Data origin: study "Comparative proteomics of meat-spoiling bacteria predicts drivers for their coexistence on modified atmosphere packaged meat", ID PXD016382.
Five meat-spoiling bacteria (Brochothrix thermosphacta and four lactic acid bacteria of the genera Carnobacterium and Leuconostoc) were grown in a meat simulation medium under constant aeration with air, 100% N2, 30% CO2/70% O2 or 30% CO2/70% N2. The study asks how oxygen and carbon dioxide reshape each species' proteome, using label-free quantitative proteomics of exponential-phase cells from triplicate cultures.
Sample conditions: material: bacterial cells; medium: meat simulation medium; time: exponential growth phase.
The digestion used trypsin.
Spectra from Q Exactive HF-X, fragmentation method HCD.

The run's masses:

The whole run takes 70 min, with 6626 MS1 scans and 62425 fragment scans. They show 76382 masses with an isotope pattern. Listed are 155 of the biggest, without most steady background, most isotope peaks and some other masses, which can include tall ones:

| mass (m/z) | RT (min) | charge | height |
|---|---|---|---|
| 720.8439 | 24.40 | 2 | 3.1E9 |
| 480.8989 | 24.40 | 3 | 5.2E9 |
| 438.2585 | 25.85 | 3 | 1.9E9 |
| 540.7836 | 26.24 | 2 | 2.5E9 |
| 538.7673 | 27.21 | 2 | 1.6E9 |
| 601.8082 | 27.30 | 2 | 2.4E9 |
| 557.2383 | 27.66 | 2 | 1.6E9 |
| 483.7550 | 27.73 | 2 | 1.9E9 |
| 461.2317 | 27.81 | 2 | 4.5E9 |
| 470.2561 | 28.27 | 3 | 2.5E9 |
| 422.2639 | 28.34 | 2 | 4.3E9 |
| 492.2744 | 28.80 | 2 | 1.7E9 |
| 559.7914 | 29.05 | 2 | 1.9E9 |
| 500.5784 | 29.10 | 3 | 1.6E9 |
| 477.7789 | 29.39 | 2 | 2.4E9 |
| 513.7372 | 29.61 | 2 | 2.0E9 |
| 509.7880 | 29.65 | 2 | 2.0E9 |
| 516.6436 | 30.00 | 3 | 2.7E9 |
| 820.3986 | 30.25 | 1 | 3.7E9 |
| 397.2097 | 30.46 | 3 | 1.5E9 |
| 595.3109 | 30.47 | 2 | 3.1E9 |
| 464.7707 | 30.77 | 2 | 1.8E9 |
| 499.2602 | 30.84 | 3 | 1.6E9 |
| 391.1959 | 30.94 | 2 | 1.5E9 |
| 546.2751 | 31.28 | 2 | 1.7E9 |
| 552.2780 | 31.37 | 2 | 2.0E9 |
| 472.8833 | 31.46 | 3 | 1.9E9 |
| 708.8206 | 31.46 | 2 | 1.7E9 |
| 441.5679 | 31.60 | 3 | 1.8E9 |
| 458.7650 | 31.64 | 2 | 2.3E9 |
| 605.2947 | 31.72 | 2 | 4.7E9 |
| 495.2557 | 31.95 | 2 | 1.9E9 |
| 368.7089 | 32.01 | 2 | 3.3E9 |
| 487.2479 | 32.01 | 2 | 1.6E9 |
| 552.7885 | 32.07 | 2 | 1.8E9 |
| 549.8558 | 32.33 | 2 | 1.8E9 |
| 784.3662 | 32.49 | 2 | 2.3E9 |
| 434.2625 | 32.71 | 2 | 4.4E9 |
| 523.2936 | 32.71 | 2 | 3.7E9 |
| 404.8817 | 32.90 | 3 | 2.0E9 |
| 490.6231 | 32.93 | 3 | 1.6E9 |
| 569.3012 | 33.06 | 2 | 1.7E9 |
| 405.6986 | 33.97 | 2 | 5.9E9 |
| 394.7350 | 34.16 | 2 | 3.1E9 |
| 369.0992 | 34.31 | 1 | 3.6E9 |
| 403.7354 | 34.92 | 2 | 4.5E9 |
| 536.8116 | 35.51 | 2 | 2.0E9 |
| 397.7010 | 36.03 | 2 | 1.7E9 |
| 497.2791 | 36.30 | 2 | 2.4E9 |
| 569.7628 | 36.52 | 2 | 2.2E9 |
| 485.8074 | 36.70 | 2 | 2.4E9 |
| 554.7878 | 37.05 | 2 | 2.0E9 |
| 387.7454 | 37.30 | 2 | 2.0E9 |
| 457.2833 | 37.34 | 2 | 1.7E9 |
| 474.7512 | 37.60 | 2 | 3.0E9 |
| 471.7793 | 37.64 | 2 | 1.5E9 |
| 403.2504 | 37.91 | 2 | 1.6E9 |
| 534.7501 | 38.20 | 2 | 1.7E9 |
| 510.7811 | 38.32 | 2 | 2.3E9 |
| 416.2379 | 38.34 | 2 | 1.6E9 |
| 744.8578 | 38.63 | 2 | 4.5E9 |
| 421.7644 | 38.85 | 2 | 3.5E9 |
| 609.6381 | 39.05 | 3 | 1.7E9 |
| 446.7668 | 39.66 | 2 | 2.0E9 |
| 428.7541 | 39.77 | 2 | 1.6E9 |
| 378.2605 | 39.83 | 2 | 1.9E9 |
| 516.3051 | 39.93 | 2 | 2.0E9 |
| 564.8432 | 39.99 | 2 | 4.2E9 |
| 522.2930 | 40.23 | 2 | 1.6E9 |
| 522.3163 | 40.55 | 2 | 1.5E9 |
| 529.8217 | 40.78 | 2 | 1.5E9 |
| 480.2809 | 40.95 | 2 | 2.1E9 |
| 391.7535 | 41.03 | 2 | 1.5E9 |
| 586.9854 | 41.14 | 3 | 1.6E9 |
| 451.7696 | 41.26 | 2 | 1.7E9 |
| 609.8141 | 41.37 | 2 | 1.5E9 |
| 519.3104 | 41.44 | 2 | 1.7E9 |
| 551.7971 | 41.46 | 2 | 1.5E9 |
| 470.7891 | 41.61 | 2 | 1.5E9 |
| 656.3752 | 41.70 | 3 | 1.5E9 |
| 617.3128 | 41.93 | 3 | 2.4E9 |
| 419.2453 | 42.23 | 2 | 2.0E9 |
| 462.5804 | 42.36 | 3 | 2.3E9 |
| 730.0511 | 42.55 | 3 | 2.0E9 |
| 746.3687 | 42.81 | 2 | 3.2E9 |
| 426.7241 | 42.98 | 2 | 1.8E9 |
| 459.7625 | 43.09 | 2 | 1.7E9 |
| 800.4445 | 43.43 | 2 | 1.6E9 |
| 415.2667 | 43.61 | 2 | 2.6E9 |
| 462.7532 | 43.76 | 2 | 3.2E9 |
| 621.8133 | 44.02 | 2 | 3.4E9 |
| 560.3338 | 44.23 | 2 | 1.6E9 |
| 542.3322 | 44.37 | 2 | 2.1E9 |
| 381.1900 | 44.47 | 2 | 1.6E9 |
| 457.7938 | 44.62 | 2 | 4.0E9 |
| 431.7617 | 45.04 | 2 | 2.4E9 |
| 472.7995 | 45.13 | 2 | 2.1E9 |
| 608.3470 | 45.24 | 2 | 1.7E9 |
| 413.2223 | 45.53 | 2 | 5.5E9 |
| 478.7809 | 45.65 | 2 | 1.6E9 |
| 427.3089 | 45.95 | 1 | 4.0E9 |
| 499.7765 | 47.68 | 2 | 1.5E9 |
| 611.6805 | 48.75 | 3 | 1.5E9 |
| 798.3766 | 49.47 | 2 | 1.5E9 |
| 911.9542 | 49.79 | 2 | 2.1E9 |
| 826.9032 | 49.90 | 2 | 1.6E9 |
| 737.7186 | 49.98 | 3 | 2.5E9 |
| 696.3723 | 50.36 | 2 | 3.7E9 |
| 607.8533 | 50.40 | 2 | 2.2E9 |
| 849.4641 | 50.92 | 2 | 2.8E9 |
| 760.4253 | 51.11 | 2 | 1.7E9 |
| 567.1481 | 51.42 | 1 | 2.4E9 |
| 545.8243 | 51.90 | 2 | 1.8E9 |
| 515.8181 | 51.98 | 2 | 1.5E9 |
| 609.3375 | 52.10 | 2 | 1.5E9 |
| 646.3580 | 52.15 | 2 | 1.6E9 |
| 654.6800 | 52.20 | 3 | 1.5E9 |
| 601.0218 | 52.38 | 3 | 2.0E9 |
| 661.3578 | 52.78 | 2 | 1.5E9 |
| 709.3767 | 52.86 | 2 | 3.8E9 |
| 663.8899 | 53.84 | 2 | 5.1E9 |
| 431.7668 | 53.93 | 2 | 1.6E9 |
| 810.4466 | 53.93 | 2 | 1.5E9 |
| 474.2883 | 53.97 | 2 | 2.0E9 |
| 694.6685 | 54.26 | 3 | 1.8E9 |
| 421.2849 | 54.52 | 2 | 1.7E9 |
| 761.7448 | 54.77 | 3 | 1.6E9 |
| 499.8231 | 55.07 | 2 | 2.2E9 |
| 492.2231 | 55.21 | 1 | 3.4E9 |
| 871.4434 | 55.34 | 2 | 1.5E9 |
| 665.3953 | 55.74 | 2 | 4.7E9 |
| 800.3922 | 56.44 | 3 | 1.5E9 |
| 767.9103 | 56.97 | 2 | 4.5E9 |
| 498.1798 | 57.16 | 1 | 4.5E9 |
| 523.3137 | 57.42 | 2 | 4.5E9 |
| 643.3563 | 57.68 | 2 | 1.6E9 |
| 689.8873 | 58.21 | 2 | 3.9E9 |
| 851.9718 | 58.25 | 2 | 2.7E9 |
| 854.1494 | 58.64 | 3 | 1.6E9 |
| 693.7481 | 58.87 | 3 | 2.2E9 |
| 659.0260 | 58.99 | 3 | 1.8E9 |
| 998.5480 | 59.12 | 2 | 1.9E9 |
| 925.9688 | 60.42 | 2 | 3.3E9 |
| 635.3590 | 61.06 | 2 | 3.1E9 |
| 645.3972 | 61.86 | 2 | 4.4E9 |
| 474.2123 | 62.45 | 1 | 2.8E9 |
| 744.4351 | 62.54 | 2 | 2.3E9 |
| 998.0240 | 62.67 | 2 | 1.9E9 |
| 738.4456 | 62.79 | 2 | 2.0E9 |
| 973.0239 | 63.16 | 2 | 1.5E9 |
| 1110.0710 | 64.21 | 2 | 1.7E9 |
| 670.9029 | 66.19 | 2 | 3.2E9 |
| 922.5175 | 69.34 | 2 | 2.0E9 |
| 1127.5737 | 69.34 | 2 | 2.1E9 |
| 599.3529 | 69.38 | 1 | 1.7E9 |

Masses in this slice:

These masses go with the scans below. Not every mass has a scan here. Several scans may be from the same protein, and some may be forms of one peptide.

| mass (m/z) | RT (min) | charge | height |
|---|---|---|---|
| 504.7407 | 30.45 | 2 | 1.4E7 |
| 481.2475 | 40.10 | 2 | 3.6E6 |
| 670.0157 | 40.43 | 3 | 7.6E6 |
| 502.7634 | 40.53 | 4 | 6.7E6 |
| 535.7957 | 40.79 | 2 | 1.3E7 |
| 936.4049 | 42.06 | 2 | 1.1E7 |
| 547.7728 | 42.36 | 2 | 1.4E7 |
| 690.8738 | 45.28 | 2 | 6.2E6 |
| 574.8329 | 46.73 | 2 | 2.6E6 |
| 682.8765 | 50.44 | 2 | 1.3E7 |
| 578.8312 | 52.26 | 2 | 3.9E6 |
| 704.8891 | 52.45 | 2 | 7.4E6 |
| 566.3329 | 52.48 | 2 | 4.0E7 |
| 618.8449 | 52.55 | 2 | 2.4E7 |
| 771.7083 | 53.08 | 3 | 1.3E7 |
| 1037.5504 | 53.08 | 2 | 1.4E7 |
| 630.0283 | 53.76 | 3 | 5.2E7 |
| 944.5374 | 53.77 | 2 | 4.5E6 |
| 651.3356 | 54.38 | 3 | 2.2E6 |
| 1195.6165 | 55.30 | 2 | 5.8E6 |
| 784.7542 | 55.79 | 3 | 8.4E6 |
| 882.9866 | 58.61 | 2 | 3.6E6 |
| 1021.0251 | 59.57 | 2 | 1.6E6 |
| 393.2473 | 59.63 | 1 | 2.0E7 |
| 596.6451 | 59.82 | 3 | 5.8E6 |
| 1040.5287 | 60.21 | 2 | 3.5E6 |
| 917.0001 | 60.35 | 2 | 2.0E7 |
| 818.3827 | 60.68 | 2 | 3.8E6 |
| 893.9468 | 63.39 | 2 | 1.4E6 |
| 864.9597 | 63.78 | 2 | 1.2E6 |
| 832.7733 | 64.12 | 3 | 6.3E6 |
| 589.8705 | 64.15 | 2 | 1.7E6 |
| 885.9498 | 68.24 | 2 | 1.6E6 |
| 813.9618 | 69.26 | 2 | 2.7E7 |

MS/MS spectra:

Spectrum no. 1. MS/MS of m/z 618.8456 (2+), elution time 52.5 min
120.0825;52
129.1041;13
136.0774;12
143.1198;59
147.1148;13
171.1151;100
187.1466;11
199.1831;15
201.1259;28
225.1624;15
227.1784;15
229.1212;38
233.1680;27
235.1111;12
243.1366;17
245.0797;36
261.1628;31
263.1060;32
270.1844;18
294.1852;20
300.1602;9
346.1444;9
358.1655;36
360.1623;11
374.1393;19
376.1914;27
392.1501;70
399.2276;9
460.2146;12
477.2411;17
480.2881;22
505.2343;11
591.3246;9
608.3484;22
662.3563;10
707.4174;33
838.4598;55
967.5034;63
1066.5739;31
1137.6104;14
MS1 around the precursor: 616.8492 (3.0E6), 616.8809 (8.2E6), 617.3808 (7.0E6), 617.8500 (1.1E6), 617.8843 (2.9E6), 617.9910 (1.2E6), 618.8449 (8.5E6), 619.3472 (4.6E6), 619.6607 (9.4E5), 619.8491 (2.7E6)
Peak assignments: 171.1151 b2, 967.5034 y8, 143.1198 a2, 838.4598 y7, 120.0825 Imm-F, 229.1212 internal VE, 707.4174 y6, 1066.5739 y9, 201.1259 internal VE-CO, 480.2881 y4, 608.3484 y5, 294.1852 y2, 270.1844 b3, 1137.6104 y10, 147.1148 y1, 129.1041 y1-H2O, 360.1623 internal VEM, 300.1602 internal AVE, 399.2276 b4, 591.3246 y5-NH3
Leading candidate: VAVEMVQSVFK
How sure: almost certain
Protein: Probable tRNA sulfurtransferase (thiI, A0AAW9JY19)

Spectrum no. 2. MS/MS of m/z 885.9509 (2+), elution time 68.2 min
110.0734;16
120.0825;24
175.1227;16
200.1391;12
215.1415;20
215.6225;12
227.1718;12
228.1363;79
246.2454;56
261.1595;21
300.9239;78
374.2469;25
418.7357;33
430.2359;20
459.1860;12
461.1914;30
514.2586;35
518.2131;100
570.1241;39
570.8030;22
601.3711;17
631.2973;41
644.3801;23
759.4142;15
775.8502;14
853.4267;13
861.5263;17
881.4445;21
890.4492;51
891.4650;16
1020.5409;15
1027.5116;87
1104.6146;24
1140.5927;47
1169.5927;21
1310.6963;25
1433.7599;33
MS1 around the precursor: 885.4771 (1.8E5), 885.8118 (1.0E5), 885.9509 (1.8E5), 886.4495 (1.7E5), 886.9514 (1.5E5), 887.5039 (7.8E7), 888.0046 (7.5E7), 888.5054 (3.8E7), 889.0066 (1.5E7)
Peak assignments: 518.2131 b5, 1027.5116 y8, 890.4492 y7, 1140.5927 y9, 631.2973 b6, 514.2586 y8^2, 461.1914 b4, 1310.6963 y11, 120.0825 Imm-F, 644.3801 y5, 570.8030 y9^2, 881.4445 b8, 110.0734 Imm-H, 175.1227 y1, 759.4142 y6
Leading candidate: C(+39.99)GFLGLLHMDVIQER
How sure: more likely than not
Protein: Elongation factor 4 (lepA, A0AAW9K4C0), if the peptide is right

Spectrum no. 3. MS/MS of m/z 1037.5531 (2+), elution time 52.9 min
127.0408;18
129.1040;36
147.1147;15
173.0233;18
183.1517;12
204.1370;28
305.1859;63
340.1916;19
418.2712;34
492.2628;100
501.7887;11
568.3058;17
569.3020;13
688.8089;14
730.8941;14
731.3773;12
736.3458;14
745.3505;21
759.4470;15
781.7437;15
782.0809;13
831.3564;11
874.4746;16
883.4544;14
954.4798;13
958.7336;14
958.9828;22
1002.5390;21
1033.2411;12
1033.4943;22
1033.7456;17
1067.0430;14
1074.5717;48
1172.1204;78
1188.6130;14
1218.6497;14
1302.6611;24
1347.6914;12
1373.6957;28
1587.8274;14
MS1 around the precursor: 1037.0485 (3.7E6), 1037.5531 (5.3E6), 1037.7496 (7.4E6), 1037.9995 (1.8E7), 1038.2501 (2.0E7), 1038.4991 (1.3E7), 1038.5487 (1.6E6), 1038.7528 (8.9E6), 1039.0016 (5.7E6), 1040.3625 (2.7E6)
Peak assignments: 492.2628 y4, 1074.5717 y10, 129.1040 a2, 1373.6957 y13, 1302.6611 y12, 1188.6130 y11, 1587.8274 y15, 569.3020 b6-H2O
Leading candidate: VGDTITLANNPATEALPGYR isolated at M+1
How sure: highly likely
Protein: Elongation factor 4 (lepA, A0AAW9K4C0)

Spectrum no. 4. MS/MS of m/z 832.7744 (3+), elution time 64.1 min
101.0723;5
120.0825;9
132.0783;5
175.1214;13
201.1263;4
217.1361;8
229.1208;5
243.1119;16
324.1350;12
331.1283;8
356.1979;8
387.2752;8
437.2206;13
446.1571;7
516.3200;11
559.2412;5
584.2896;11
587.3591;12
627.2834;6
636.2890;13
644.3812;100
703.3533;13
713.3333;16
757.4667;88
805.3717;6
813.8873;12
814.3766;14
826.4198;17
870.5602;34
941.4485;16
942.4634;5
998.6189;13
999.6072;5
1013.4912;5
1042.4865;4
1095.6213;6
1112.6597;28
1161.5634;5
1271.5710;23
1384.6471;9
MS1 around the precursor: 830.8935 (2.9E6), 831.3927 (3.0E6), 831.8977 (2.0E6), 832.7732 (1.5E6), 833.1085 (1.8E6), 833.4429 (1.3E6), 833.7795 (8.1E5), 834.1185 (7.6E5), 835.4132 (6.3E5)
Peak assignments: 644.3812 y6, 757.4667 y7, 870.5602 y8, 1112.6597 y10, 1271.5710 b11, 826.4198 b7, 243.1119 internal NQ, 713.3333 b6, 941.4485 b8, 636.2890 b11^2, 175.1214 y1, 437.2206 b4, 998.6189 y9, 587.3591 y5, 813.8873 b14^2, 324.1350 b3, 516.3200 y4, 584.2896 b5, 1384.6471 b12, 120.0825 Imm-F, 356.1979 internal INQ, 387.2752 y3, 331.1283 internal DTN, 446.1571 internal DTND, 805.3717 b14-NH3^2, 627.2834 b11-H2O^2, 1095.6213 y10-NH3, 101.0723 Imm-Q, 229.1208 internal LD, 201.1263 internal LD-CO
Leading candidate: ADHLFELDTNDINQLLGAEVLR
How sure: almost certain
Protein: Probable tRNA sulfurtransferase (thiI, A0AAW9JY19)

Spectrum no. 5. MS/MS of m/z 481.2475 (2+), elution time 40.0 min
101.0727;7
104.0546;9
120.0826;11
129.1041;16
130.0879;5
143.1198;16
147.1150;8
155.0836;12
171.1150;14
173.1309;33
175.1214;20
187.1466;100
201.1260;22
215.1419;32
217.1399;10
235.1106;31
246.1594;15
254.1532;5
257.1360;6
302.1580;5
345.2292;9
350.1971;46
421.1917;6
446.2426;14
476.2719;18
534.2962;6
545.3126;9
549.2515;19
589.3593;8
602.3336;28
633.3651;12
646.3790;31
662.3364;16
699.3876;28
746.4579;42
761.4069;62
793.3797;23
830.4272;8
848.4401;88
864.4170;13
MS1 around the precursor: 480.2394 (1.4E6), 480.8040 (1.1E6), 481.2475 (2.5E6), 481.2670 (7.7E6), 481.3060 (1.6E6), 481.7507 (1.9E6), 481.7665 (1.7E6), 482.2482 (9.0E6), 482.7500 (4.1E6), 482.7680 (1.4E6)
Peak assignments: 350.1971 y7^2, 235.1106 a2, 602.3336 y6, 699.3876 y7, 175.1214 y1, 246.1594 y2, 446.2426 y4, 120.0826 Imm-F, 545.3126 y5, 254.1532 internal PGV
Leading candidate: DFPGVAEAR
How sure: almost certain
Protein: bis(5'-nucleosyl)-tetraphosphatase (symmetrical) (yqeK, A0AAW9K8J5)
Likely also present: ISDGLMVAR (2+, m/z 481.27): 201.1260 b2, 345.2292 y3, 476.2719 y4, 589.3593 y5, 646.3790 y6, 761.4069 y7, 848.4401 y8

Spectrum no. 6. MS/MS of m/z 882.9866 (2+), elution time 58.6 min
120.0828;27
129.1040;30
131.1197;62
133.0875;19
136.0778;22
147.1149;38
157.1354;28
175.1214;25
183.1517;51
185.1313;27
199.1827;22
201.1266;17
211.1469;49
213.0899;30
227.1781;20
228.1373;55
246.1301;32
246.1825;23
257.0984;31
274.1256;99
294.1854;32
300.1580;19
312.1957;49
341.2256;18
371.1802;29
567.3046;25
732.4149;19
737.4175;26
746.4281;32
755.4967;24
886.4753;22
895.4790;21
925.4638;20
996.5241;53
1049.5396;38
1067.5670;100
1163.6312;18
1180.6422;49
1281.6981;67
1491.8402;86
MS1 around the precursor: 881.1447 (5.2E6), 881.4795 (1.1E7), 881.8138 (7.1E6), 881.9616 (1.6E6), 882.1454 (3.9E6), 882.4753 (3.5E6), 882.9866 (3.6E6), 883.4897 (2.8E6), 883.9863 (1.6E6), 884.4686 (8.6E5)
Peak assignments: 1067.5670 y9, 274.1256 b2, 1491.8402 y13, 1281.6981 y11, 996.5241 y8, 183.1517 internal PL-CO, 312.1957 internal PLT, 1180.6422 y10, 211.1469 internal PL, 147.1149 y1, 246.1301 a2, 294.1854 internal PLT-H2O, 746.4281 y13^2, 129.1040 y1-H2O, 371.1802 b3, 157.1354 internal IA-CO, 185.1313 internal IA, 737.4175 y13-H2O^2, 567.3046 b5-H2O, 246.1825 y2, 136.0778 Imm-Y, 895.4790 y7, 732.4149 y6, 1163.6312 y10-NH3
Leading candidate: IC(+57.02)PLTIATYNSWVVK
How sure: almost certain
Protein: bis(5'-nucleosyl)-tetraphosphatase (symmetrical) (yqeK, A0AAW9K8J5)

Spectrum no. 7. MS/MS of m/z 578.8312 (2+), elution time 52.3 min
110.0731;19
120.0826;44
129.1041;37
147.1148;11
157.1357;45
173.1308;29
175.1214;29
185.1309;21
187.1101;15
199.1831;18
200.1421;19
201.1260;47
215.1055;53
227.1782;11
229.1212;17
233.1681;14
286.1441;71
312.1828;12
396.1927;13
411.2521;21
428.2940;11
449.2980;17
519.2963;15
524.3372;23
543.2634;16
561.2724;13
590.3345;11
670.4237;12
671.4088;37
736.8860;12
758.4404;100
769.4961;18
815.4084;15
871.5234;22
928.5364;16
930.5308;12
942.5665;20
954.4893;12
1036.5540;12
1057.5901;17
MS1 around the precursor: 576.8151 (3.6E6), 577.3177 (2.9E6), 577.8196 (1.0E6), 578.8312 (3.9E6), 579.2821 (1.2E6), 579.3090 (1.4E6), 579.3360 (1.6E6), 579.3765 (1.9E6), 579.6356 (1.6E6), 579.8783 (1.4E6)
Peak assignments: 758.4404 y6, 286.1441 b3, 215.1055 b2, 201.1260 internal LS, 157.1357 internal AL-CO, 120.0826 Imm-F, 671.4088 y5, 173.1308 internal LS-CO, 175.1214 y1, 524.3372 y4, 871.5234 y7, 411.2521 y3, 185.1309 internal AL, 942.5665 y8, 110.0731 Imm-H, 1057.5901 y9, 187.1101 a2, 312.1828 y2
Leading candidate: VDALSFIVHR
How sure: highly likely
Protein: Elongation factor 4 (lepA, A0AAW9K4C0)

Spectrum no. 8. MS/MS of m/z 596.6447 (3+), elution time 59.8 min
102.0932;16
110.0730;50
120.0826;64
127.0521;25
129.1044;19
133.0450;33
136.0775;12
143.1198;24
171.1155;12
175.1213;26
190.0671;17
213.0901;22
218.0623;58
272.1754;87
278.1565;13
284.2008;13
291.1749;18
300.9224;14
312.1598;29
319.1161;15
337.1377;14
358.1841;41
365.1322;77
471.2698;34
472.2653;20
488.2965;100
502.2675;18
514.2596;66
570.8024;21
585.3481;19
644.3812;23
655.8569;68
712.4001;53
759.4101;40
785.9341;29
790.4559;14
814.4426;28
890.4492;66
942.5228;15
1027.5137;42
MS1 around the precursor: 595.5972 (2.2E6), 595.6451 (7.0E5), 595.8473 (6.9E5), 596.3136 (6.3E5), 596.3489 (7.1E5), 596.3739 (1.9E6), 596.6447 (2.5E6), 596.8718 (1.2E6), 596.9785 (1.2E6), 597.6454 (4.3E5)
Peak assignments: 365.1322 b3, 655.8569 y11^2, 514.2596 y8^2, 890.4492 y7, 120.0826 Imm-F, 218.0623 b2, 712.4001 y12^2, 110.0730 Imm-H, 1027.5137 y8, 759.4101 y6, 133.0450 a1, 785.9341 y13^2, 814.4426 y14^2, 175.1213 y1, 143.1198 internal LG-CO, 644.3812 y5, 570.8024 y9^2, 190.0671 a2, 337.1377 a3, 284.2008 internal LGL, 171.1155 internal LG
Leading candidate: C(+57.02)GFLGLLHMDVIQER
How sure: almost certain
Protein: Elongation factor 4 (lepA, A0AAW9K4C0)

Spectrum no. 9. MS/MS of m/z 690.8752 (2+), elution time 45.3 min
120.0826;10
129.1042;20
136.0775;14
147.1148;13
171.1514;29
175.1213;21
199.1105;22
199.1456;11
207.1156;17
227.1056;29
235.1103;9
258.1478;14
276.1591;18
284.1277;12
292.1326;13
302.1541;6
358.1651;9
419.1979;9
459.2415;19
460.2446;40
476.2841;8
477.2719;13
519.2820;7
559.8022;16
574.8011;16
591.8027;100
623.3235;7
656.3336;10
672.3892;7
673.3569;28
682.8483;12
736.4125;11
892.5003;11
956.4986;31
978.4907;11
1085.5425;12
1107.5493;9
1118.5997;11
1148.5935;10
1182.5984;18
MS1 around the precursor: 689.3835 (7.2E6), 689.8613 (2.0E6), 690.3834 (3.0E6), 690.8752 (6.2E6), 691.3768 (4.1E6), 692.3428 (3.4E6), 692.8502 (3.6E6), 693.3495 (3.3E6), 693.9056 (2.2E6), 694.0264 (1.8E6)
Peak assignments: 591.8027 y10^2, 956.4986 y8, 171.1514 a2, 175.1213 y1, 1182.5984 y10, 559.8022 y10-CH4SO^2, 136.0775 Imm-Y, 1085.5425 y9, 284.1277 internal PEG, 1118.5997 y10-CH4SO, 736.4125 y6, 892.5003 y8-CH4SO, 199.1456 b2, 476.2841 y4, 623.3235 y5
Leading candidate: VVPEGYLM(+15.99)TVTR
How sure: almost certain
Protein: Probable tRNA sulfurtransferase (thiI, A0AAW9JY19)

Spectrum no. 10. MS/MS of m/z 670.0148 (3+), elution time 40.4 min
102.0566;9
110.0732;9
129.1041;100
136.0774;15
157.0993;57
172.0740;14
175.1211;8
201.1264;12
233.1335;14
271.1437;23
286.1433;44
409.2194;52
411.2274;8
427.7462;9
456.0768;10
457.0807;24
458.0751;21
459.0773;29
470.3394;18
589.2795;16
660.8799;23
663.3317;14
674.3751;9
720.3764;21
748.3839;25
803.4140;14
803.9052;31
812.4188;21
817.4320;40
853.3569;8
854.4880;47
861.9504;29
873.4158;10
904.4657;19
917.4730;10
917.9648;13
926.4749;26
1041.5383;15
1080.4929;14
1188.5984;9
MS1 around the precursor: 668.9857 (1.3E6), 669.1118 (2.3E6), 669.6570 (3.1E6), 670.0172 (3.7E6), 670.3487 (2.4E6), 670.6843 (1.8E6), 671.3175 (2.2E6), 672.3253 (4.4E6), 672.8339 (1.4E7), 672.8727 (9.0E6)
Peak assignments: 129.1041 a2, 157.0993 b2, 409.2194 y7^2, 286.1433 b3, 817.4320 y7, 803.9052 y14-NH3^2, 861.9504 y15^2, 926.4749 y16^2, 748.3839 y13^2, 812.4188 y14^2, 720.3764 y6, 904.4657 y8, 136.0774 Imm-Y, 663.3317 y11^2, 803.4140 b8-NH3, 917.9648 y16-NH3^2, 917.4730 y16-H2O^2, 110.0732 Imm-H, 102.0566 Imm-E, 1188.5984 y10, 175.1211 y1
Leading candidate: GVEVQAVHFHSPPYTSPR
How sure: almost certain
Protein: Probable tRNA sulfurtransferase (thiI, A0AAW9JY19)

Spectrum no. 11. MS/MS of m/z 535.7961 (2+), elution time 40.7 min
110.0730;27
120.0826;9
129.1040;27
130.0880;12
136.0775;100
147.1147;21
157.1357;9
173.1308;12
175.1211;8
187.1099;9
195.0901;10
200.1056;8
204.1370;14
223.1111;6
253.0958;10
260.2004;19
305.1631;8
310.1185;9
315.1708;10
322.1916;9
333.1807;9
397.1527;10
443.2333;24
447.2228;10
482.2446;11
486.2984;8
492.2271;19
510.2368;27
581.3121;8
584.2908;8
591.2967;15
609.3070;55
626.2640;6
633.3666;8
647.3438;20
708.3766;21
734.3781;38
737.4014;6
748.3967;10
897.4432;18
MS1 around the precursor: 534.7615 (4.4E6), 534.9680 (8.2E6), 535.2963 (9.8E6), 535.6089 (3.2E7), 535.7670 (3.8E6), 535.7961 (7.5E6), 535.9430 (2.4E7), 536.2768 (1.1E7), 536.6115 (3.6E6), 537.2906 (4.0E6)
Peak assignments: 110.0730 Imm-H, 129.1040 y1-H2O, 443.2333 y7^2, 147.1147 y1, 260.2004 y2, 130.0880 y1-NH3, 748.3967 y6, 322.1916 b3, 157.1357 a2, 120.0826 Imm-F, 584.2908 b5, 633.3666 y5, 486.2984 y4
Leading candidate: ALHDFPEIK isolated at M+1
How sure: almost certain
Protein: Probable tRNA sulfurtransferase (thiI, A0AAW9JY19)

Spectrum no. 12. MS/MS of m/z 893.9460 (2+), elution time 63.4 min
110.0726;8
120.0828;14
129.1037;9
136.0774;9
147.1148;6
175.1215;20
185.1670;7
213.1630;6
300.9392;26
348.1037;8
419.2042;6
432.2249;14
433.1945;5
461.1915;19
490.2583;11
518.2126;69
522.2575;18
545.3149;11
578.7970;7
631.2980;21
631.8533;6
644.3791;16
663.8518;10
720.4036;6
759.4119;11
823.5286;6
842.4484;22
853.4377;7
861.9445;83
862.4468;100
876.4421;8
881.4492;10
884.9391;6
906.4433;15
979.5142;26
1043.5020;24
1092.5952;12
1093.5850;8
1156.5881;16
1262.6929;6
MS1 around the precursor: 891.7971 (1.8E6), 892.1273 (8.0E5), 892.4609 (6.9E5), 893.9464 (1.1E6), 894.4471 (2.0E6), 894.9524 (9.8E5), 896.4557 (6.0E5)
Relative to scan 8, the neutral mass is about 1.03 Da lighter. Shared peaks include that scan's y1, y5 and y6.
Peak assignments: 862.4468 p-CH4SO^2+i, 861.9445 p-CH4SO^2, 518.2126 b5, 1043.5020 y8, 842.4484 y7-CH4SO, 631.2980 b6, 175.1215 y1, 461.1915 b4, 522.2575 y8^2, 1156.5881 y9, 644.3791 y5, 906.4433 y7, 432.2249 y3, 120.0828 Imm-F, 1092.5952 y9-CH4SO, 545.3149 y4, 490.2583 y8-CH4SO^2, 759.4119 y6, 663.8518 y11^2, 881.4492 b8, 348.1037 b3, 110.0726 Imm-H, 578.7970 y9^2, 185.1670 internal VI-CO, 631.8533 y11-CH4SO^2, 1262.6929 y11-CH4SO, 213.1630 internal VI, 884.9391 p-H2O^2, 720.4036 y12^2, 433.1945 a4
Leading candidate: C(+39.99)GFLGLLHM(+15.99)DVIQER
How sure: more likely than not
Protein: Elongation factor 4 (lepA, A0AAW9K4C0), if the peptide is right

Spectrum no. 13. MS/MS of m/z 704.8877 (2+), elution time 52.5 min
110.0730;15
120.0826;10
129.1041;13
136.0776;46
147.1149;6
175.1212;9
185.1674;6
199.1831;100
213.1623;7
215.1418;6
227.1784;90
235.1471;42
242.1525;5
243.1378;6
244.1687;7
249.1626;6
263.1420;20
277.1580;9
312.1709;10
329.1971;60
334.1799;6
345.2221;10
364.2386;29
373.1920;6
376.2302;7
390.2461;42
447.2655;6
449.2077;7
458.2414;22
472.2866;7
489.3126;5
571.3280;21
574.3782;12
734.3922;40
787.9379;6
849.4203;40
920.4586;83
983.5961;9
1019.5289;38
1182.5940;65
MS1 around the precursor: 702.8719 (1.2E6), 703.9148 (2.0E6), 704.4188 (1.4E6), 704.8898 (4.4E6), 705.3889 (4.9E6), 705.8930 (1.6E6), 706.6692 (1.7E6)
Peak assignments: 199.1831 a2, 227.1784 b2, 920.4586 y8, 1182.5940 y10, 329.1971 y3, 136.0776 Imm-Y, 235.1471 internal YV-CO, 390.2461 b3, 734.3922 y6, 849.4203 y7, 1019.5289 y9, 458.2414 y4, 571.3280 y5, 263.1420 internal YV, 312.1709 y3-NH3, 277.1580 internal IY, 175.1212 y1, 449.2077 internal YVAD, 376.2302 internal IYV, 249.1626 internal IY-CO, 447.2655 internal IYVA, 215.1418 internal IE-CO, 334.1799 internal YVA, 243.1378 internal IE, 489.3126 b4
Leading candidate: IIYVADYIEPGR
How sure: almost certain
Protein: bis(5'-nucleosyl)-tetraphosphatase (symmetrical) (yqeK, A0AAW9K8J5)

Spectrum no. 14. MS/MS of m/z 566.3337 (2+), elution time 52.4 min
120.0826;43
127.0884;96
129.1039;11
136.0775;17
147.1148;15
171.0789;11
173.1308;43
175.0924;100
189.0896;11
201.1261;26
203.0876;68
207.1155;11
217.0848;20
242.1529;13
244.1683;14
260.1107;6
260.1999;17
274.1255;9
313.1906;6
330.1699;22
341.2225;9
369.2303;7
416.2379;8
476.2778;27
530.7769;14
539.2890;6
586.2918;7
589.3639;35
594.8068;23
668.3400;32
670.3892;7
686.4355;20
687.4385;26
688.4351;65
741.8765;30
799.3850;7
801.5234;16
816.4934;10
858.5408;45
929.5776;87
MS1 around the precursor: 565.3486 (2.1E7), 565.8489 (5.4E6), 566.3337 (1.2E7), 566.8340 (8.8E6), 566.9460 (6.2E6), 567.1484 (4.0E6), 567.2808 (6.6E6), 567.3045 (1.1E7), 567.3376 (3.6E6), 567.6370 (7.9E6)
Peak assignments: 175.0924 a2, 929.5776 y9, 203.0876 b2, 688.4351 y6, 858.5408 y8, 173.1308 internal IS-CO, 589.3639 y5, 476.2778 y4, 201.1261 internal IS, 330.1699 internal ISE, 217.0848 internal SE, 260.1999 y2, 801.5234 y7, 147.1148 y1, 242.1529 internal AGL, 129.1039 y1-H2O, 189.0896 internal SE-CO, 341.2225 internal AGLV, 274.1255 b3, 260.1107 internal MAG
Leading candidate: AMAGLVISEIK
How sure: almost certain
Protein: Probable tRNA sulfurtransferase (thiI, A0AAW9JY19)

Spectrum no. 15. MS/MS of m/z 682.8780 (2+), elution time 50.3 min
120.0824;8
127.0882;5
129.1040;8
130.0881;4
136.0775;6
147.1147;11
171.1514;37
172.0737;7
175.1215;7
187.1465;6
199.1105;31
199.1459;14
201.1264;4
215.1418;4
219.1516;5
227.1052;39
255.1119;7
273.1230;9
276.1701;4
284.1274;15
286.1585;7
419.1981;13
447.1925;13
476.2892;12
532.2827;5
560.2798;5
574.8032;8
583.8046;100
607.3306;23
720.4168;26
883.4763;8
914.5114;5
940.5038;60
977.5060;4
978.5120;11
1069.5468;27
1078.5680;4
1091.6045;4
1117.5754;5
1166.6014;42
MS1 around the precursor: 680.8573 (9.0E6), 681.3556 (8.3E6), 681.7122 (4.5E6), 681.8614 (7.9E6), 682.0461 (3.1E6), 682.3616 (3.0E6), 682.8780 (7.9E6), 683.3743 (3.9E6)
Against scan 9, the neutral mass is about 15.99 Da lighter. Shared peaks include scan 9's b2, y1 and y4. Shifted by that mass: that scan's y5 to 607.3306, y6 to 720.4168, y8 to 940.5038, y9 to 1069.5468, y10 to 1166.6014.
Peak assignments: 583.8046 y10^2, 940.5038 y8, 1166.6014 y10, 227.1052 internal PE, 171.1514 a2, 199.1105 internal PE-CO, 1069.5468 y9, 720.4168 y6, 607.3306 y5, 284.1274 internal PEG, 199.1459 b2, 447.1925 internal PEGY, 476.2892 y4, 883.4763 y7, 574.8032 y10-H2O^2, 175.1215 y1, 136.0775 Imm-Y, 560.2798 internal PEGYL, 201.1264 internal TV, 276.1701 y2
Leading candidate: VVPEGYLMTVTR
How sure: almost certain
Protein: Probable tRNA sulfurtransferase (thiI, A0AAW9JY19)

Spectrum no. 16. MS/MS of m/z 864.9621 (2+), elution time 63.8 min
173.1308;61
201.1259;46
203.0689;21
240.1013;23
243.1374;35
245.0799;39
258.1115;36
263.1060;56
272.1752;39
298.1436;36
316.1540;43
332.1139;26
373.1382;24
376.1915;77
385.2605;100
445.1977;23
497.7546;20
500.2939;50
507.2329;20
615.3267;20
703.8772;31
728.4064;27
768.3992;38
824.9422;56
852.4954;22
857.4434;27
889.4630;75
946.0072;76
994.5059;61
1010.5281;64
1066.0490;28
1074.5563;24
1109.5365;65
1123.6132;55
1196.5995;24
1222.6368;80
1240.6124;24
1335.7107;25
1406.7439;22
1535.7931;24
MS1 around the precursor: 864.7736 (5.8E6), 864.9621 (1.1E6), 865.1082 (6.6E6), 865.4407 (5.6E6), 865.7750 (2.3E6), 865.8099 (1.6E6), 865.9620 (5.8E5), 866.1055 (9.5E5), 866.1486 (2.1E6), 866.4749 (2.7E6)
Peak assignments: 376.1915 b3, 263.1060 b2, 1123.6132 y11, 1335.7107 y13-H2O, 852.4954 y8, 507.2329 b4
Leading candidate: DFLMVGDVGYITASIK
How sure: highly likely
Protein: Elongation factor 4 (lepA, A0AAW9K4C0)

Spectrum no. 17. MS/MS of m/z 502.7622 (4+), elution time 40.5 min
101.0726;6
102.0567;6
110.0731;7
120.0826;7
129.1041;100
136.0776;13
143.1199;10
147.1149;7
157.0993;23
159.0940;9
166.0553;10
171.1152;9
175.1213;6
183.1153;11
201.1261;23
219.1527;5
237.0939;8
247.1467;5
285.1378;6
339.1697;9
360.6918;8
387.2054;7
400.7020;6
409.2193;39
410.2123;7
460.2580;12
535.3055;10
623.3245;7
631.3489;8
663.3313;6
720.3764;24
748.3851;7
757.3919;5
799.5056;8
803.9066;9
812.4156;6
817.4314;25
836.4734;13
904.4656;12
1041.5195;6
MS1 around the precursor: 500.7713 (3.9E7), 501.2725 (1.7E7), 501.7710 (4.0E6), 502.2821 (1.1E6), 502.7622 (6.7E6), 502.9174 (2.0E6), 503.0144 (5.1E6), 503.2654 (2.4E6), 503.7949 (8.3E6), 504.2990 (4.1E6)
The same neutral mass as scan 10, at another charge and at about the same time. The peaks in common include scan 10's y1, y6, y7, y7^2, y8, y11^2, y13^2 and y14^2.
Peak assignments: 129.1041 a2, 409.2193 y7^2, 817.4314 y7, 720.3764 y6, 157.0993 b2, 136.0776 Imm-Y, 460.2580 y4, 904.4656 y8, 143.1199 internal AV-CO, 803.9066 y14-NH3^2, 171.1152 internal AV, 360.6918 y6^2, 748.3851 y13^2, 110.0731 Imm-H, 120.0826 Imm-F, 623.3245 y5, 101.0726 Imm-Q, 175.1213 y1, 663.3313 y11^2, 102.0567 Imm-E, 400.7020 y7-NH3^2, 812.4156 y14^2, 285.1378 internal HF, 1041.5195 y9
Leading candidate: GVEVQAVHFHSPPYTSPR
How sure: almost certain
Protein: Probable tRNA sulfurtransferase (thiI, A0AAW9JY19)

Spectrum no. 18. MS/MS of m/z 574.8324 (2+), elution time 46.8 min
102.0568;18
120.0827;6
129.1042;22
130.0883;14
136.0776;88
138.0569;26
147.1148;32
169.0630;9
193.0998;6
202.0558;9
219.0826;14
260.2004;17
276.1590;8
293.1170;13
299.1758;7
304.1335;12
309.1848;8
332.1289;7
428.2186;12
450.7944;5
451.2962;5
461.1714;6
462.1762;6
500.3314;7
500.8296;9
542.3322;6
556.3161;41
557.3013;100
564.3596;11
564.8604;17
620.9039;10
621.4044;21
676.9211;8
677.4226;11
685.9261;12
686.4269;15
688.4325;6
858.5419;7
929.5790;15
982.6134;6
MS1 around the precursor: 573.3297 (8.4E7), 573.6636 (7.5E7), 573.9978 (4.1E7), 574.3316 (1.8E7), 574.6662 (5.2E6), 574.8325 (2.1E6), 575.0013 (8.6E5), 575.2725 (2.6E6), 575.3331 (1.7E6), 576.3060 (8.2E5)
Peak assignments: 147.1148 y1, 129.1042 y1-H2O, 102.0568 Imm-E, 260.2004 y2, 929.5790 y9, 130.0883 y1-NH3, 219.0826 b2, 858.5419 y8, 542.3322 p-CH4SO^2, 688.4325 y6
Leading candidate: AM(+15.99)AGLVISEIK isolated at M+1
How sure: almost certain
Protein: Probable tRNA sulfurtransferase (thiI, A0AAW9JY19)

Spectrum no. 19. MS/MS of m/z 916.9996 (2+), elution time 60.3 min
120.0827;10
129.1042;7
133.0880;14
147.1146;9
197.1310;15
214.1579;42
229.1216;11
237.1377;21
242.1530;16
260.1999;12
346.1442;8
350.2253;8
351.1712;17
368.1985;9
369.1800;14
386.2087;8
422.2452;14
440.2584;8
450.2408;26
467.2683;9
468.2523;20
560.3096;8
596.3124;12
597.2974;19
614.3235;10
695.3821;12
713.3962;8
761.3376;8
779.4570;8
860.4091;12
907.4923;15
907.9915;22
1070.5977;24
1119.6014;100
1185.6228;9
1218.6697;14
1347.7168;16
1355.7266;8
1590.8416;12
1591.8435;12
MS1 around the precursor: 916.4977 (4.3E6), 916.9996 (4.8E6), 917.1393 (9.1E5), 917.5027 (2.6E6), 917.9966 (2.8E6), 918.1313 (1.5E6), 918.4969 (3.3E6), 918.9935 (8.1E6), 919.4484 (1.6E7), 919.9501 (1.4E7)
Peak assignments: 1119.6014 y10, 214.1579 a2, 907.9915 p-NH3^2, 468.2523 b5-NH3, 597.2974 b6-NH3, 1347.7168 y12, 242.1530 b2, 907.4923 p-H2O^2, 197.1310 internal VP, 1218.6697 y11, 369.1800 b4-NH3, 1591.8435 y15+i, 596.3124 b6-H2O, 695.3821 b7-H2O, 260.1999 y2, 1590.8416 y15, 229.1216 internal VE, 614.3235 b6, 120.0827 Imm-F, 368.1985 b4-H2O, 147.1146 y1, 467.2683 b5-H2O, 560.3096 y10^2, 713.3962 b7, 386.2087 b4, 779.4570 y7, 129.1042 y1-H2O
Leading candidate: QIGSVEVPQDAFMAVLK isolated at M+1
How sure: almost certain
Protein: Elongation factor 4 (lepA, A0AAW9K4C0)

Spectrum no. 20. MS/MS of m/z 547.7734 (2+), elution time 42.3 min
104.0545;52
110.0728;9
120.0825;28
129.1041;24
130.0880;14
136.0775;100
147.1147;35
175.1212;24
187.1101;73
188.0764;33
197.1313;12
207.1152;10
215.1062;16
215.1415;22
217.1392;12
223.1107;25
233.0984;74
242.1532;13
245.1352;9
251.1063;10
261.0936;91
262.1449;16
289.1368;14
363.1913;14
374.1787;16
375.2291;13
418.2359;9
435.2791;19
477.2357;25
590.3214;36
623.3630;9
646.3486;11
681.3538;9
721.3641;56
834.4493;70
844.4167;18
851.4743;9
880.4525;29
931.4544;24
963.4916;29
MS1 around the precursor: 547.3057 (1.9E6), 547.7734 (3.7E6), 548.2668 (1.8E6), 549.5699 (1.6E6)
Peak assignments: 261.0936 b2, 233.0984 a2, 834.4493 y7, 721.3641 y6, 104.0545 Imm-M, 590.3214 y5, 147.1147 y1, 963.4916 y8, 477.2357 y4, 129.1041 y1-H2O, 374.1787 b3, 130.0880 y1-NH3, 363.1913 y3, 217.1392 internal IM-CO, 245.1352 internal IM
Leading candidate: MEIMLNSEK
How sure: almost certain
Protein: Elongation factor 4 (lepA, A0AAW9K4C0)

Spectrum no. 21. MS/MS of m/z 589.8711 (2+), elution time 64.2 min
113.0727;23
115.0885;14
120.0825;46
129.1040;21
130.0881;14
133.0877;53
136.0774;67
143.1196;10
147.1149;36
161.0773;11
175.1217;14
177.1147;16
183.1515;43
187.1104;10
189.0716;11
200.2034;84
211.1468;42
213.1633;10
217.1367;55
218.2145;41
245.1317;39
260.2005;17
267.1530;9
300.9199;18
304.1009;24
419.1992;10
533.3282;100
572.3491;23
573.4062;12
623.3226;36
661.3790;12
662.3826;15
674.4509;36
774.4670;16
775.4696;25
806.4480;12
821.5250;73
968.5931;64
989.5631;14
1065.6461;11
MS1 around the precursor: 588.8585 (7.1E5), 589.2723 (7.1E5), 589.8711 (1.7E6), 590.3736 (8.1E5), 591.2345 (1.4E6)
Peak assignments: 533.3282 y9^2, 821.5250 y7, 968.5931 y8, 217.1367 internal PF-CO, 120.0825 Imm-F, 183.1515 a2, 211.1468 b2, 245.1317 internal PF, 147.1149 y1, 674.4509 y6, 129.1040 y1-H2O, 260.2005 y2, 130.0881 y1-NH3, 806.4480 b7, 573.4062 y5, 1065.6461 y9
Leading candidate: LPFFTSILIK
How sure: almost certain
Protein: MFS transporter (RAK27_14490, A0AAW9K7W5)

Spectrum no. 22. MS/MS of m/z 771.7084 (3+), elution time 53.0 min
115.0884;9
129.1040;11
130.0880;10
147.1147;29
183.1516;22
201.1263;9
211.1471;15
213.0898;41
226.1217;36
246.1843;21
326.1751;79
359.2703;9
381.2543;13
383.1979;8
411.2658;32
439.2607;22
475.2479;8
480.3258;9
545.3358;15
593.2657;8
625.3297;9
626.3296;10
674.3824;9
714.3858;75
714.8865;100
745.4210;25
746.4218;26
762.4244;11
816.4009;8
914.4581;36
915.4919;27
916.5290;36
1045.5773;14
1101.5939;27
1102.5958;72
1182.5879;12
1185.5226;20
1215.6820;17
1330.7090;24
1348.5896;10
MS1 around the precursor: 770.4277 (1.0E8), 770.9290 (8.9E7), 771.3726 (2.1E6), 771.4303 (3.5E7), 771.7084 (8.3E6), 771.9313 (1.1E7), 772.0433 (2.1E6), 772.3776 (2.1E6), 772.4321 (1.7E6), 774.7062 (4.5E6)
Peak assignments: none
Leading candidate: no reliable match

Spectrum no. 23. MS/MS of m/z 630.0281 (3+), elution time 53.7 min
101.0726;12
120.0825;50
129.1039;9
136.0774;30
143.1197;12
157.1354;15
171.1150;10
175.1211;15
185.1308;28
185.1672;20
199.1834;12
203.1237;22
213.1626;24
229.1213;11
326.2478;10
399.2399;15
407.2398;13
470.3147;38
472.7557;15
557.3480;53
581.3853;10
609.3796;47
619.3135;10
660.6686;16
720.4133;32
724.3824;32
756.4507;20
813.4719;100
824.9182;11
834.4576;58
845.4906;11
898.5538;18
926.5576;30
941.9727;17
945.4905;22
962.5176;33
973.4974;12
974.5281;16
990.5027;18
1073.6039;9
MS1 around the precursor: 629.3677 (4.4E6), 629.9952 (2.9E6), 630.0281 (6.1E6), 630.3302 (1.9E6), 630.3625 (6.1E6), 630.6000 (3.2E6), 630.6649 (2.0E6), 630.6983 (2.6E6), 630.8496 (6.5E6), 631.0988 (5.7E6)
Peak assignments: 813.4719 b7, 834.4576 y7, 557.3480 y5, 120.0825 Imm-F, 609.3796 b5, 470.3147 y4, 962.5176 y8, 720.4133 y6, 926.5576 b8, 136.0774 Imm-Y, 945.4905 y8-NH3, 756.4507 b6, 175.1211 y1, 399.2399 b3, 472.7557 y8-H2O^2, 407.2398 b7^2, 101.0726 Imm-Q, 143.1197 internal GI-CO, 171.1150 internal GI, 581.3853 a5
Leading candidate: RLEPIFGIQNYSPVVR
How sure: almost certain
Protein: Probable tRNA sulfurtransferase (thiI, A0AAW9JY19)

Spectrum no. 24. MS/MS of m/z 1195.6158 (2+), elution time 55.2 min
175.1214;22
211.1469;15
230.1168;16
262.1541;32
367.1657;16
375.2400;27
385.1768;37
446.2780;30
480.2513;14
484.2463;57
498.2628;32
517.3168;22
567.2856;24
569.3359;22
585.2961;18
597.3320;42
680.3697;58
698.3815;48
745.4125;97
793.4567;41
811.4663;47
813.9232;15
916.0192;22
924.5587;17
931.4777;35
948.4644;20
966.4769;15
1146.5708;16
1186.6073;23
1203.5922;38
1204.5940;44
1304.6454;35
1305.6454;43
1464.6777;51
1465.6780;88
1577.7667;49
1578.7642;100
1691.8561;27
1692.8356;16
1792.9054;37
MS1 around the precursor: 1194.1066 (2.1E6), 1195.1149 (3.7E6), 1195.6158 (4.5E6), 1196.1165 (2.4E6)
Peak assignments: none
Leading candidate: no confident match

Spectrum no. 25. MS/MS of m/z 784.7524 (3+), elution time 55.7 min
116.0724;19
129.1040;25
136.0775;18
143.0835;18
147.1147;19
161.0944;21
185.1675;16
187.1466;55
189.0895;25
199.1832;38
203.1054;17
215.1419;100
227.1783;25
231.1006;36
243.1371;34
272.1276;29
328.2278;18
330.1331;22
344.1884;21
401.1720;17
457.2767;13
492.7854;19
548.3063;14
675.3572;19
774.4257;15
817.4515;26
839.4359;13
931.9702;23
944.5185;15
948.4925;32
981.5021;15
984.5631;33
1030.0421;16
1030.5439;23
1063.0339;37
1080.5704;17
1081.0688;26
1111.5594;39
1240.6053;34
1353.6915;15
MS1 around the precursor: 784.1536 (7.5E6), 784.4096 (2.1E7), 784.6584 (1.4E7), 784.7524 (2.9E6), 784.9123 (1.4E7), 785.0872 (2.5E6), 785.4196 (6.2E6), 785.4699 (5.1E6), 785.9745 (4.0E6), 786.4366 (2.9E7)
Peak assignments: 199.1832 a2, 1063.0339 y19^2, 227.1783 b2, 931.9702 y17^2, 136.0775 Imm-Y, 1080.5704 b9, 981.5021 y18^2
Leading candidate: IIYVADYIEPGRDFPGVAEAR isolated at M+1
How sure: about even
Protein: bis(5'-nucleosyl)-tetraphosphatase (symmetrical) (yqeK, A0AAW9K8J5), if the peptide is right

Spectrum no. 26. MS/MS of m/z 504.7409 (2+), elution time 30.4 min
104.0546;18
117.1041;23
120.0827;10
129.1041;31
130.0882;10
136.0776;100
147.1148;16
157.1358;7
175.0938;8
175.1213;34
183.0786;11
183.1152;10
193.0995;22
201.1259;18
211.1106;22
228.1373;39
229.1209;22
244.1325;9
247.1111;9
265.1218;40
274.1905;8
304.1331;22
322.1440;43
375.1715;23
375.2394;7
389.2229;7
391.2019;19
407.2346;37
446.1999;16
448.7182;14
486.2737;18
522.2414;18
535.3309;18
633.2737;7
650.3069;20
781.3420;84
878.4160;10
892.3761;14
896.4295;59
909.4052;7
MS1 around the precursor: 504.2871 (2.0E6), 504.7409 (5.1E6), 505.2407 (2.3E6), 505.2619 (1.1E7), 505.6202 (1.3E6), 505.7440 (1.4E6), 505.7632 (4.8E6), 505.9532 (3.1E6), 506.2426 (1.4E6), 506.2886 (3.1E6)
Peak assignments: 781.3420 y6, 228.1373 b2, 175.1213 y1, 211.1106 b2-NH3, 650.3069 y5, 391.2019 y3, 522.2414 y4, 104.0546 Imm-M, 446.1999 y7-H2O^2, 892.3761 y7-NH3, 909.4052 y7, 633.2737 y5-NH3
Leading candidate: VQMQMSER
How sure: highly likely
Protein: bis(5'-nucleosyl)-tetraphosphatase (symmetrical) (yqeK, A0AAW9K8J5)

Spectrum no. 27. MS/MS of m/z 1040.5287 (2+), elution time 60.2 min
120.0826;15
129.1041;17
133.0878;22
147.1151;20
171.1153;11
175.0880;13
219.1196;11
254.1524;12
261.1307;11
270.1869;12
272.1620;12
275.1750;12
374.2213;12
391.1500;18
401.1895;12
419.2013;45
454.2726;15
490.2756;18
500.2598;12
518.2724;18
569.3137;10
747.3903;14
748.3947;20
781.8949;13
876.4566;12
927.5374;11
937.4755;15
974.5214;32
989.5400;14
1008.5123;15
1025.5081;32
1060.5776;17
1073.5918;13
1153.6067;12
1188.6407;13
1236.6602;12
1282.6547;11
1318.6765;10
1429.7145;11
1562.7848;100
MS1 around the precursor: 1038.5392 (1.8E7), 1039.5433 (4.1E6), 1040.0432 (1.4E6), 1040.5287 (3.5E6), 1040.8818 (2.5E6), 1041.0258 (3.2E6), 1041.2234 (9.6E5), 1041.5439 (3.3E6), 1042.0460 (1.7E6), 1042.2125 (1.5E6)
Peak assignments: 1562.7848 y14, 419.2013 b4, 974.5214 y9, 518.2724 b5, 490.2756 a5, 454.2726 b5-CH4SO, 747.3903 y6, 781.8949 y14^2, 1073.5918 y10, 1236.6602 y11, 374.2213 y3, 254.1524 b3-H2O, 401.1895 b4-H2O, 500.2598 b5-H2O, 272.1620 b3, 171.1153 internal AV, 261.1307 internal IM(+15.99)
Leading candidate: ASIM(+15.99)VPNDYVGAVMEIAQR
How sure: highly likely
Protein: Elongation factor 4 (lepA, A0AAW9K4C0)
Likely also present: GM(+15.99)WLFFEKPETEFFGAK (2+, m/z 1040.51): 147.1151 y1, 275.1750 y3, 391.1500 b3, 569.3137 y5, 1025.5081 y9, 1153.6067 y10, 1282.6547 y11, 1429.7145 y12

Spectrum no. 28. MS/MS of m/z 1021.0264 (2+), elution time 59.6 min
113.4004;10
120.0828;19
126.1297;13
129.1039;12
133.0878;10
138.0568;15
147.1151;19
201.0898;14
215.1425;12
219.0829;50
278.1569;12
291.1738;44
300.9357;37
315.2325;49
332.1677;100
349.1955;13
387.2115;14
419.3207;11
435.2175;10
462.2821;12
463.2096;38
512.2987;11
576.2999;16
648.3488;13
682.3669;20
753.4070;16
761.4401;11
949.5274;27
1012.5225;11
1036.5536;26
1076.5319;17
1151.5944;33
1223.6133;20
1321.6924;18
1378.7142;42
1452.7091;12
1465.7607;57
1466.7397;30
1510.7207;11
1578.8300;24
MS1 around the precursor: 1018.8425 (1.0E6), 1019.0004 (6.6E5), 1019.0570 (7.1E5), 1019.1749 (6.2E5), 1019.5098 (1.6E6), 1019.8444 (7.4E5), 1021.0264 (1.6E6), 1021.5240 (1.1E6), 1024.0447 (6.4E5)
Peak assignments: 332.1677 b3, 1465.7607 y15, 219.0829 b2, 1378.7142 y14, 463.2096 b4, 1151.5944 y11, 949.5274 y9, 1036.5536 y10, 1578.8300 y16, 682.3669 y6, 147.1151 y1, 1321.6924 y13, 753.4070 y7, 576.2999 b5, 349.1955 y3, 462.2821 y4, 129.1039 y1-H2O, 278.1569 y2, 512.2987 b5-CH4SO, 1012.5225 p-NH3^2, 435.2175 a4
Leading candidate: AM(+15.99)LMLSGGIDSPVAGYLAMK
How sure: almost certain
Protein: Probable tRNA sulfurtransferase (thiI, A0AAW9JY19)

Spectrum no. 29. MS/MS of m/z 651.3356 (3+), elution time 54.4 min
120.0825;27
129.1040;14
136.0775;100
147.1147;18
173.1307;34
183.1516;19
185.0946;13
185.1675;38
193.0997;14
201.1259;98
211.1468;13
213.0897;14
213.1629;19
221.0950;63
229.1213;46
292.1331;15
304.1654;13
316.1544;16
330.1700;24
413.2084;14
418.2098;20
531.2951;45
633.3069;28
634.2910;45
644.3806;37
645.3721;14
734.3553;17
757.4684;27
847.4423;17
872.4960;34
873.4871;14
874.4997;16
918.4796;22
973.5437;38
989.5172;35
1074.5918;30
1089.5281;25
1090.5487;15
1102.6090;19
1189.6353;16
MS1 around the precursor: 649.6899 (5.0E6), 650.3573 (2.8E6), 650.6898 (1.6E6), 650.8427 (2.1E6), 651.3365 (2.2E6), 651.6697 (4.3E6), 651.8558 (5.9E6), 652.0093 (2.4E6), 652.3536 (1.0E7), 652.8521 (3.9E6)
Peak assignments: 136.0775 Imm-Y, 201.1259 y2-NH3, 221.0950 b2, 989.5172 y9, 633.3069 y5, 918.4796 y8, 1102.6090 y10, 147.1147 y1, 734.3553 y6, 847.4423 y7, 1189.6353 y11, 292.1331 b3, 193.0997 a2, 129.1040 y1-H2O
Leading candidate: YGASLEAASIAALTHDYAK
How sure: highly likely
Protein: bis(5'-nucleosyl)-tetraphosphatase (symmetrical) (yqeK, A0AAW9K8J5)
Likely also present: DLTTDLIINER (2+, m/z 651.86): 229.1213 b2, 304.1654 y2, 330.1700 b3, 418.2098 y3, 531.2951 y4, 644.3806 y5, 757.4684 y6, 872.4960 y7, 973.5437 y8, 1074.5918 y9

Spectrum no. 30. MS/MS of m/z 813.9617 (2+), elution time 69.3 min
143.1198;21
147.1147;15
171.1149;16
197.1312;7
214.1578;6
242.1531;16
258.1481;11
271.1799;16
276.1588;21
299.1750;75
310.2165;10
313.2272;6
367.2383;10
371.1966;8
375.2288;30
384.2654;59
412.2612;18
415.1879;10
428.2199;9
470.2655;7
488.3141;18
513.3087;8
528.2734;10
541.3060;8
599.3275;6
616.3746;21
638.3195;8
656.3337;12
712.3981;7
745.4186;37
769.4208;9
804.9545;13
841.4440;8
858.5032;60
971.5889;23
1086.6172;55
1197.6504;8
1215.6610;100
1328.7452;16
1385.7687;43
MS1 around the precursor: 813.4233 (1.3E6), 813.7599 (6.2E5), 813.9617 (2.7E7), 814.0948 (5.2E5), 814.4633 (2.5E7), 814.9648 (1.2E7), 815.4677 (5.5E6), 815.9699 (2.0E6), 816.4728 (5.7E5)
Peak assignments: 1215.6610 y10, 299.1750 b4, 858.5032 y7, 384.2654 a5, 1086.6172 y9, 1385.7687 y12, 745.4186 y6, 375.2288 y3, 971.5889 y8, 143.1198 internal GI-CO, 616.3746 y5, 276.1588 y2, 488.3141 y4, 412.2612 b5, 171.1149 internal GI, 242.1531 b3, 1328.7452 y11, 271.1799 a4, 147.1147 y1, 804.9545 p-H2O^2, 656.3337 b7, 258.1481 y2-H2O, 415.1879 internal GIED, 769.4208 b8, 371.1966 internal LEQ, 1197.6504 y10-H2O, 638.3195 b7-H2O, 541.3060 b6, 513.3087 a6, 470.2655 internal EQIV, 599.3275 y10-H2O^2, 214.1578 a3
Leading candidate: AGIGIEDILEQIVEK
How sure: almost certain
Protein: Elongation factor 4 (lepA, A0AAW9K4C0)

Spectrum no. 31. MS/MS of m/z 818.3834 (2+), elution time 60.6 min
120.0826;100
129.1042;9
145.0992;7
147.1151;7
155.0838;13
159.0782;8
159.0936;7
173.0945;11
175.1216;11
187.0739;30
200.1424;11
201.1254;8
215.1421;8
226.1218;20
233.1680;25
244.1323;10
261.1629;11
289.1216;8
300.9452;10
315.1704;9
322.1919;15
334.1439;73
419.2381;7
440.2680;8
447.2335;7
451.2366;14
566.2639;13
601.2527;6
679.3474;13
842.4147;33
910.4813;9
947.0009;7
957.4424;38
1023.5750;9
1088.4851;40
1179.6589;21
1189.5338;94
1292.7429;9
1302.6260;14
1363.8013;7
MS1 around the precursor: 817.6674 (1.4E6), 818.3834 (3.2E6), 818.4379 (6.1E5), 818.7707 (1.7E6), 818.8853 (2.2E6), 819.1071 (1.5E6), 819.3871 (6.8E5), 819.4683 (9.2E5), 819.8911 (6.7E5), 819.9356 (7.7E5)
Peak assignments: 120.0826 Imm-F, 1189.5338 y9, 334.1439 b3, 1088.4851 y8, 957.4424 y7, 842.4147 y6, 187.0739 b2, 233.1680 internal FI-CO, 322.1919 y2, 1302.6260 y10, 451.2366 y3, 566.2639 y4, 679.3474 y5, 175.1216 y1, 261.1629 internal FI, 215.1421 internal IT, 159.0782 a2, 447.2335 b4
Leading candidate: GEFITMDYLDEFR
How sure: almost certain
Protein: Elongation factor 4 (lepA, A0AAW9K4C0)
Likely also present: ATAAFVGDDELAIGVLNGAIDHGVK (3+, m/z 818.44): 147.1151 y1, 173.0945 b2, 244.1323 b3, 315.1704 b4, 440.2680 y4, 910.4813 y9, 1023.5750 y10, 1179.6589 y12, 1292.7429 y13

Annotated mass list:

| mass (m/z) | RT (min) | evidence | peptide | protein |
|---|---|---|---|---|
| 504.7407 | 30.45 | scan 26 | VQMQMSER | yqeK |
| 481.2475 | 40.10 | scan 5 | DFPGVAEAR | yqeK |
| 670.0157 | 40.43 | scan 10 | GVEVQAVHFHSPPYTSPR | thiI |
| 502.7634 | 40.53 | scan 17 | GVEVQAVHFHSPPYTSPR | thiI |
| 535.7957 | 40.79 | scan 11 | ALHDFPEIK isolated at M+1 | thiI |
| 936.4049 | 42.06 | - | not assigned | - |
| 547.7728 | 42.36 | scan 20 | MEIMLNSEK | lepA |
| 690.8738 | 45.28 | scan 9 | VVPEGYLM(+15.99)TVTR | thiI |
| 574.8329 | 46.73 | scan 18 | AM(+15.99)AGLVISEIK isolated at M+1 | thiI |
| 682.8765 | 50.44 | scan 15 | VVPEGYLMTVTR | thiI |
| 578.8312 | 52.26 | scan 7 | VDALSFIVHR | lepA |
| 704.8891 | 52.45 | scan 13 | IIYVADYIEPGR | yqeK |
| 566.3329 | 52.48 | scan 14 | AMAGLVISEIK | thiI |
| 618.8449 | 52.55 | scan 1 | VAVEMVQSVFK | thiI |
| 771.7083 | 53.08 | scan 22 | not assigned | - |
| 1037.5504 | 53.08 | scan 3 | VGDTITLANNPATEALPGYR isolated at M+1 | lepA |
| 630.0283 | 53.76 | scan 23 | RLEPIFGIQNYSPVVR | thiI |
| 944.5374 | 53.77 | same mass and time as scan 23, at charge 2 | RLEPIFGIQNYSPVVR | thiI |
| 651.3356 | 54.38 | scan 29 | YGASLEAASIAALTHDYAK | yqeK |
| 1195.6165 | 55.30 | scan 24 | not assigned | - |
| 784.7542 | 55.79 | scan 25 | IIYVADYIEPGRDFPGVAEAR isolated at M+1 (uncertain) | yqeK, if the peptide is right |
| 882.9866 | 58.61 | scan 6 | IC(+57.02)PLTIATYNSWVVK | yqeK |
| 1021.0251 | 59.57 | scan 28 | AM(+15.99)LMLSGGIDSPVAGYLAMK | thiI |
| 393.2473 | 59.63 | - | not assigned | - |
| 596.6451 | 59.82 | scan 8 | C(+57.02)GFLGLLHMDVIQER | lepA |
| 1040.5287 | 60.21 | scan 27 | ASIM(+15.99)VPNDYVGAVMEIAQR | lepA |
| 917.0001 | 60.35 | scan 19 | QIGSVEVPQDAFMAVLK isolated at M+1 | lepA |
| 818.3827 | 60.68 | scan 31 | GEFITMDYLDEFR | lepA |
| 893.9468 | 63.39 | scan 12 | C(+39.99)GFLGLLHM(+15.99)DVIQER (uncertain) | lepA, if the peptide is right |
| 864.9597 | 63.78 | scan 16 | DFLMVGDVGYITASIK | lepA |
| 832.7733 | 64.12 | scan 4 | ADHLFELDTNDINQLLGAEVLR | thiI |
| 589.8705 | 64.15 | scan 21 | LPFFTSILIK | MFS transporter (A0AAW9K7W5) |
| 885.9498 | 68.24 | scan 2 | C(+39.99)GFLGLLHMDVIQER (uncertain) | lepA, if the peptide is right |
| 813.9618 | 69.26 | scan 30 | AGIGIEDILEQIVEK | lepA |

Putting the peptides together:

- Scans 1, 4, 9, 10, 11, 14, 15, 17, 18, 23 and 28: 8 peptides of Probable tRNA sulfurtransferase (thiI, A0AAW9JY19). These scans cover residues 34-42, 65-80, 91-101, 113-134, 180-199, 201-218, 254-265 and 378-388 of its 405 residues.
- Scans 3, 7, 8, 16, 19, 20, 27, 30 and 31: 9 peptides of Elongation factor 4 (lepA, A0AAW9K4C0). These scans cover residues 174-188, 257-272, 279-298, 349-363, 415-433, 436-448, 493-511 and 587-603 of its 611 residues. Scans 2 and 12 may belong here too.
- Scans 5, 6, 13, 26 and 29: 5 peptides of bis(5'-nucleosyl)-tetraphosphatase (symmetrical) (yqeK, A0AAW9K8J5). These scans cover residues 24-31, 50-68, 136-156 and 185-199 of its 200 residues. Scan 25 may belong here too.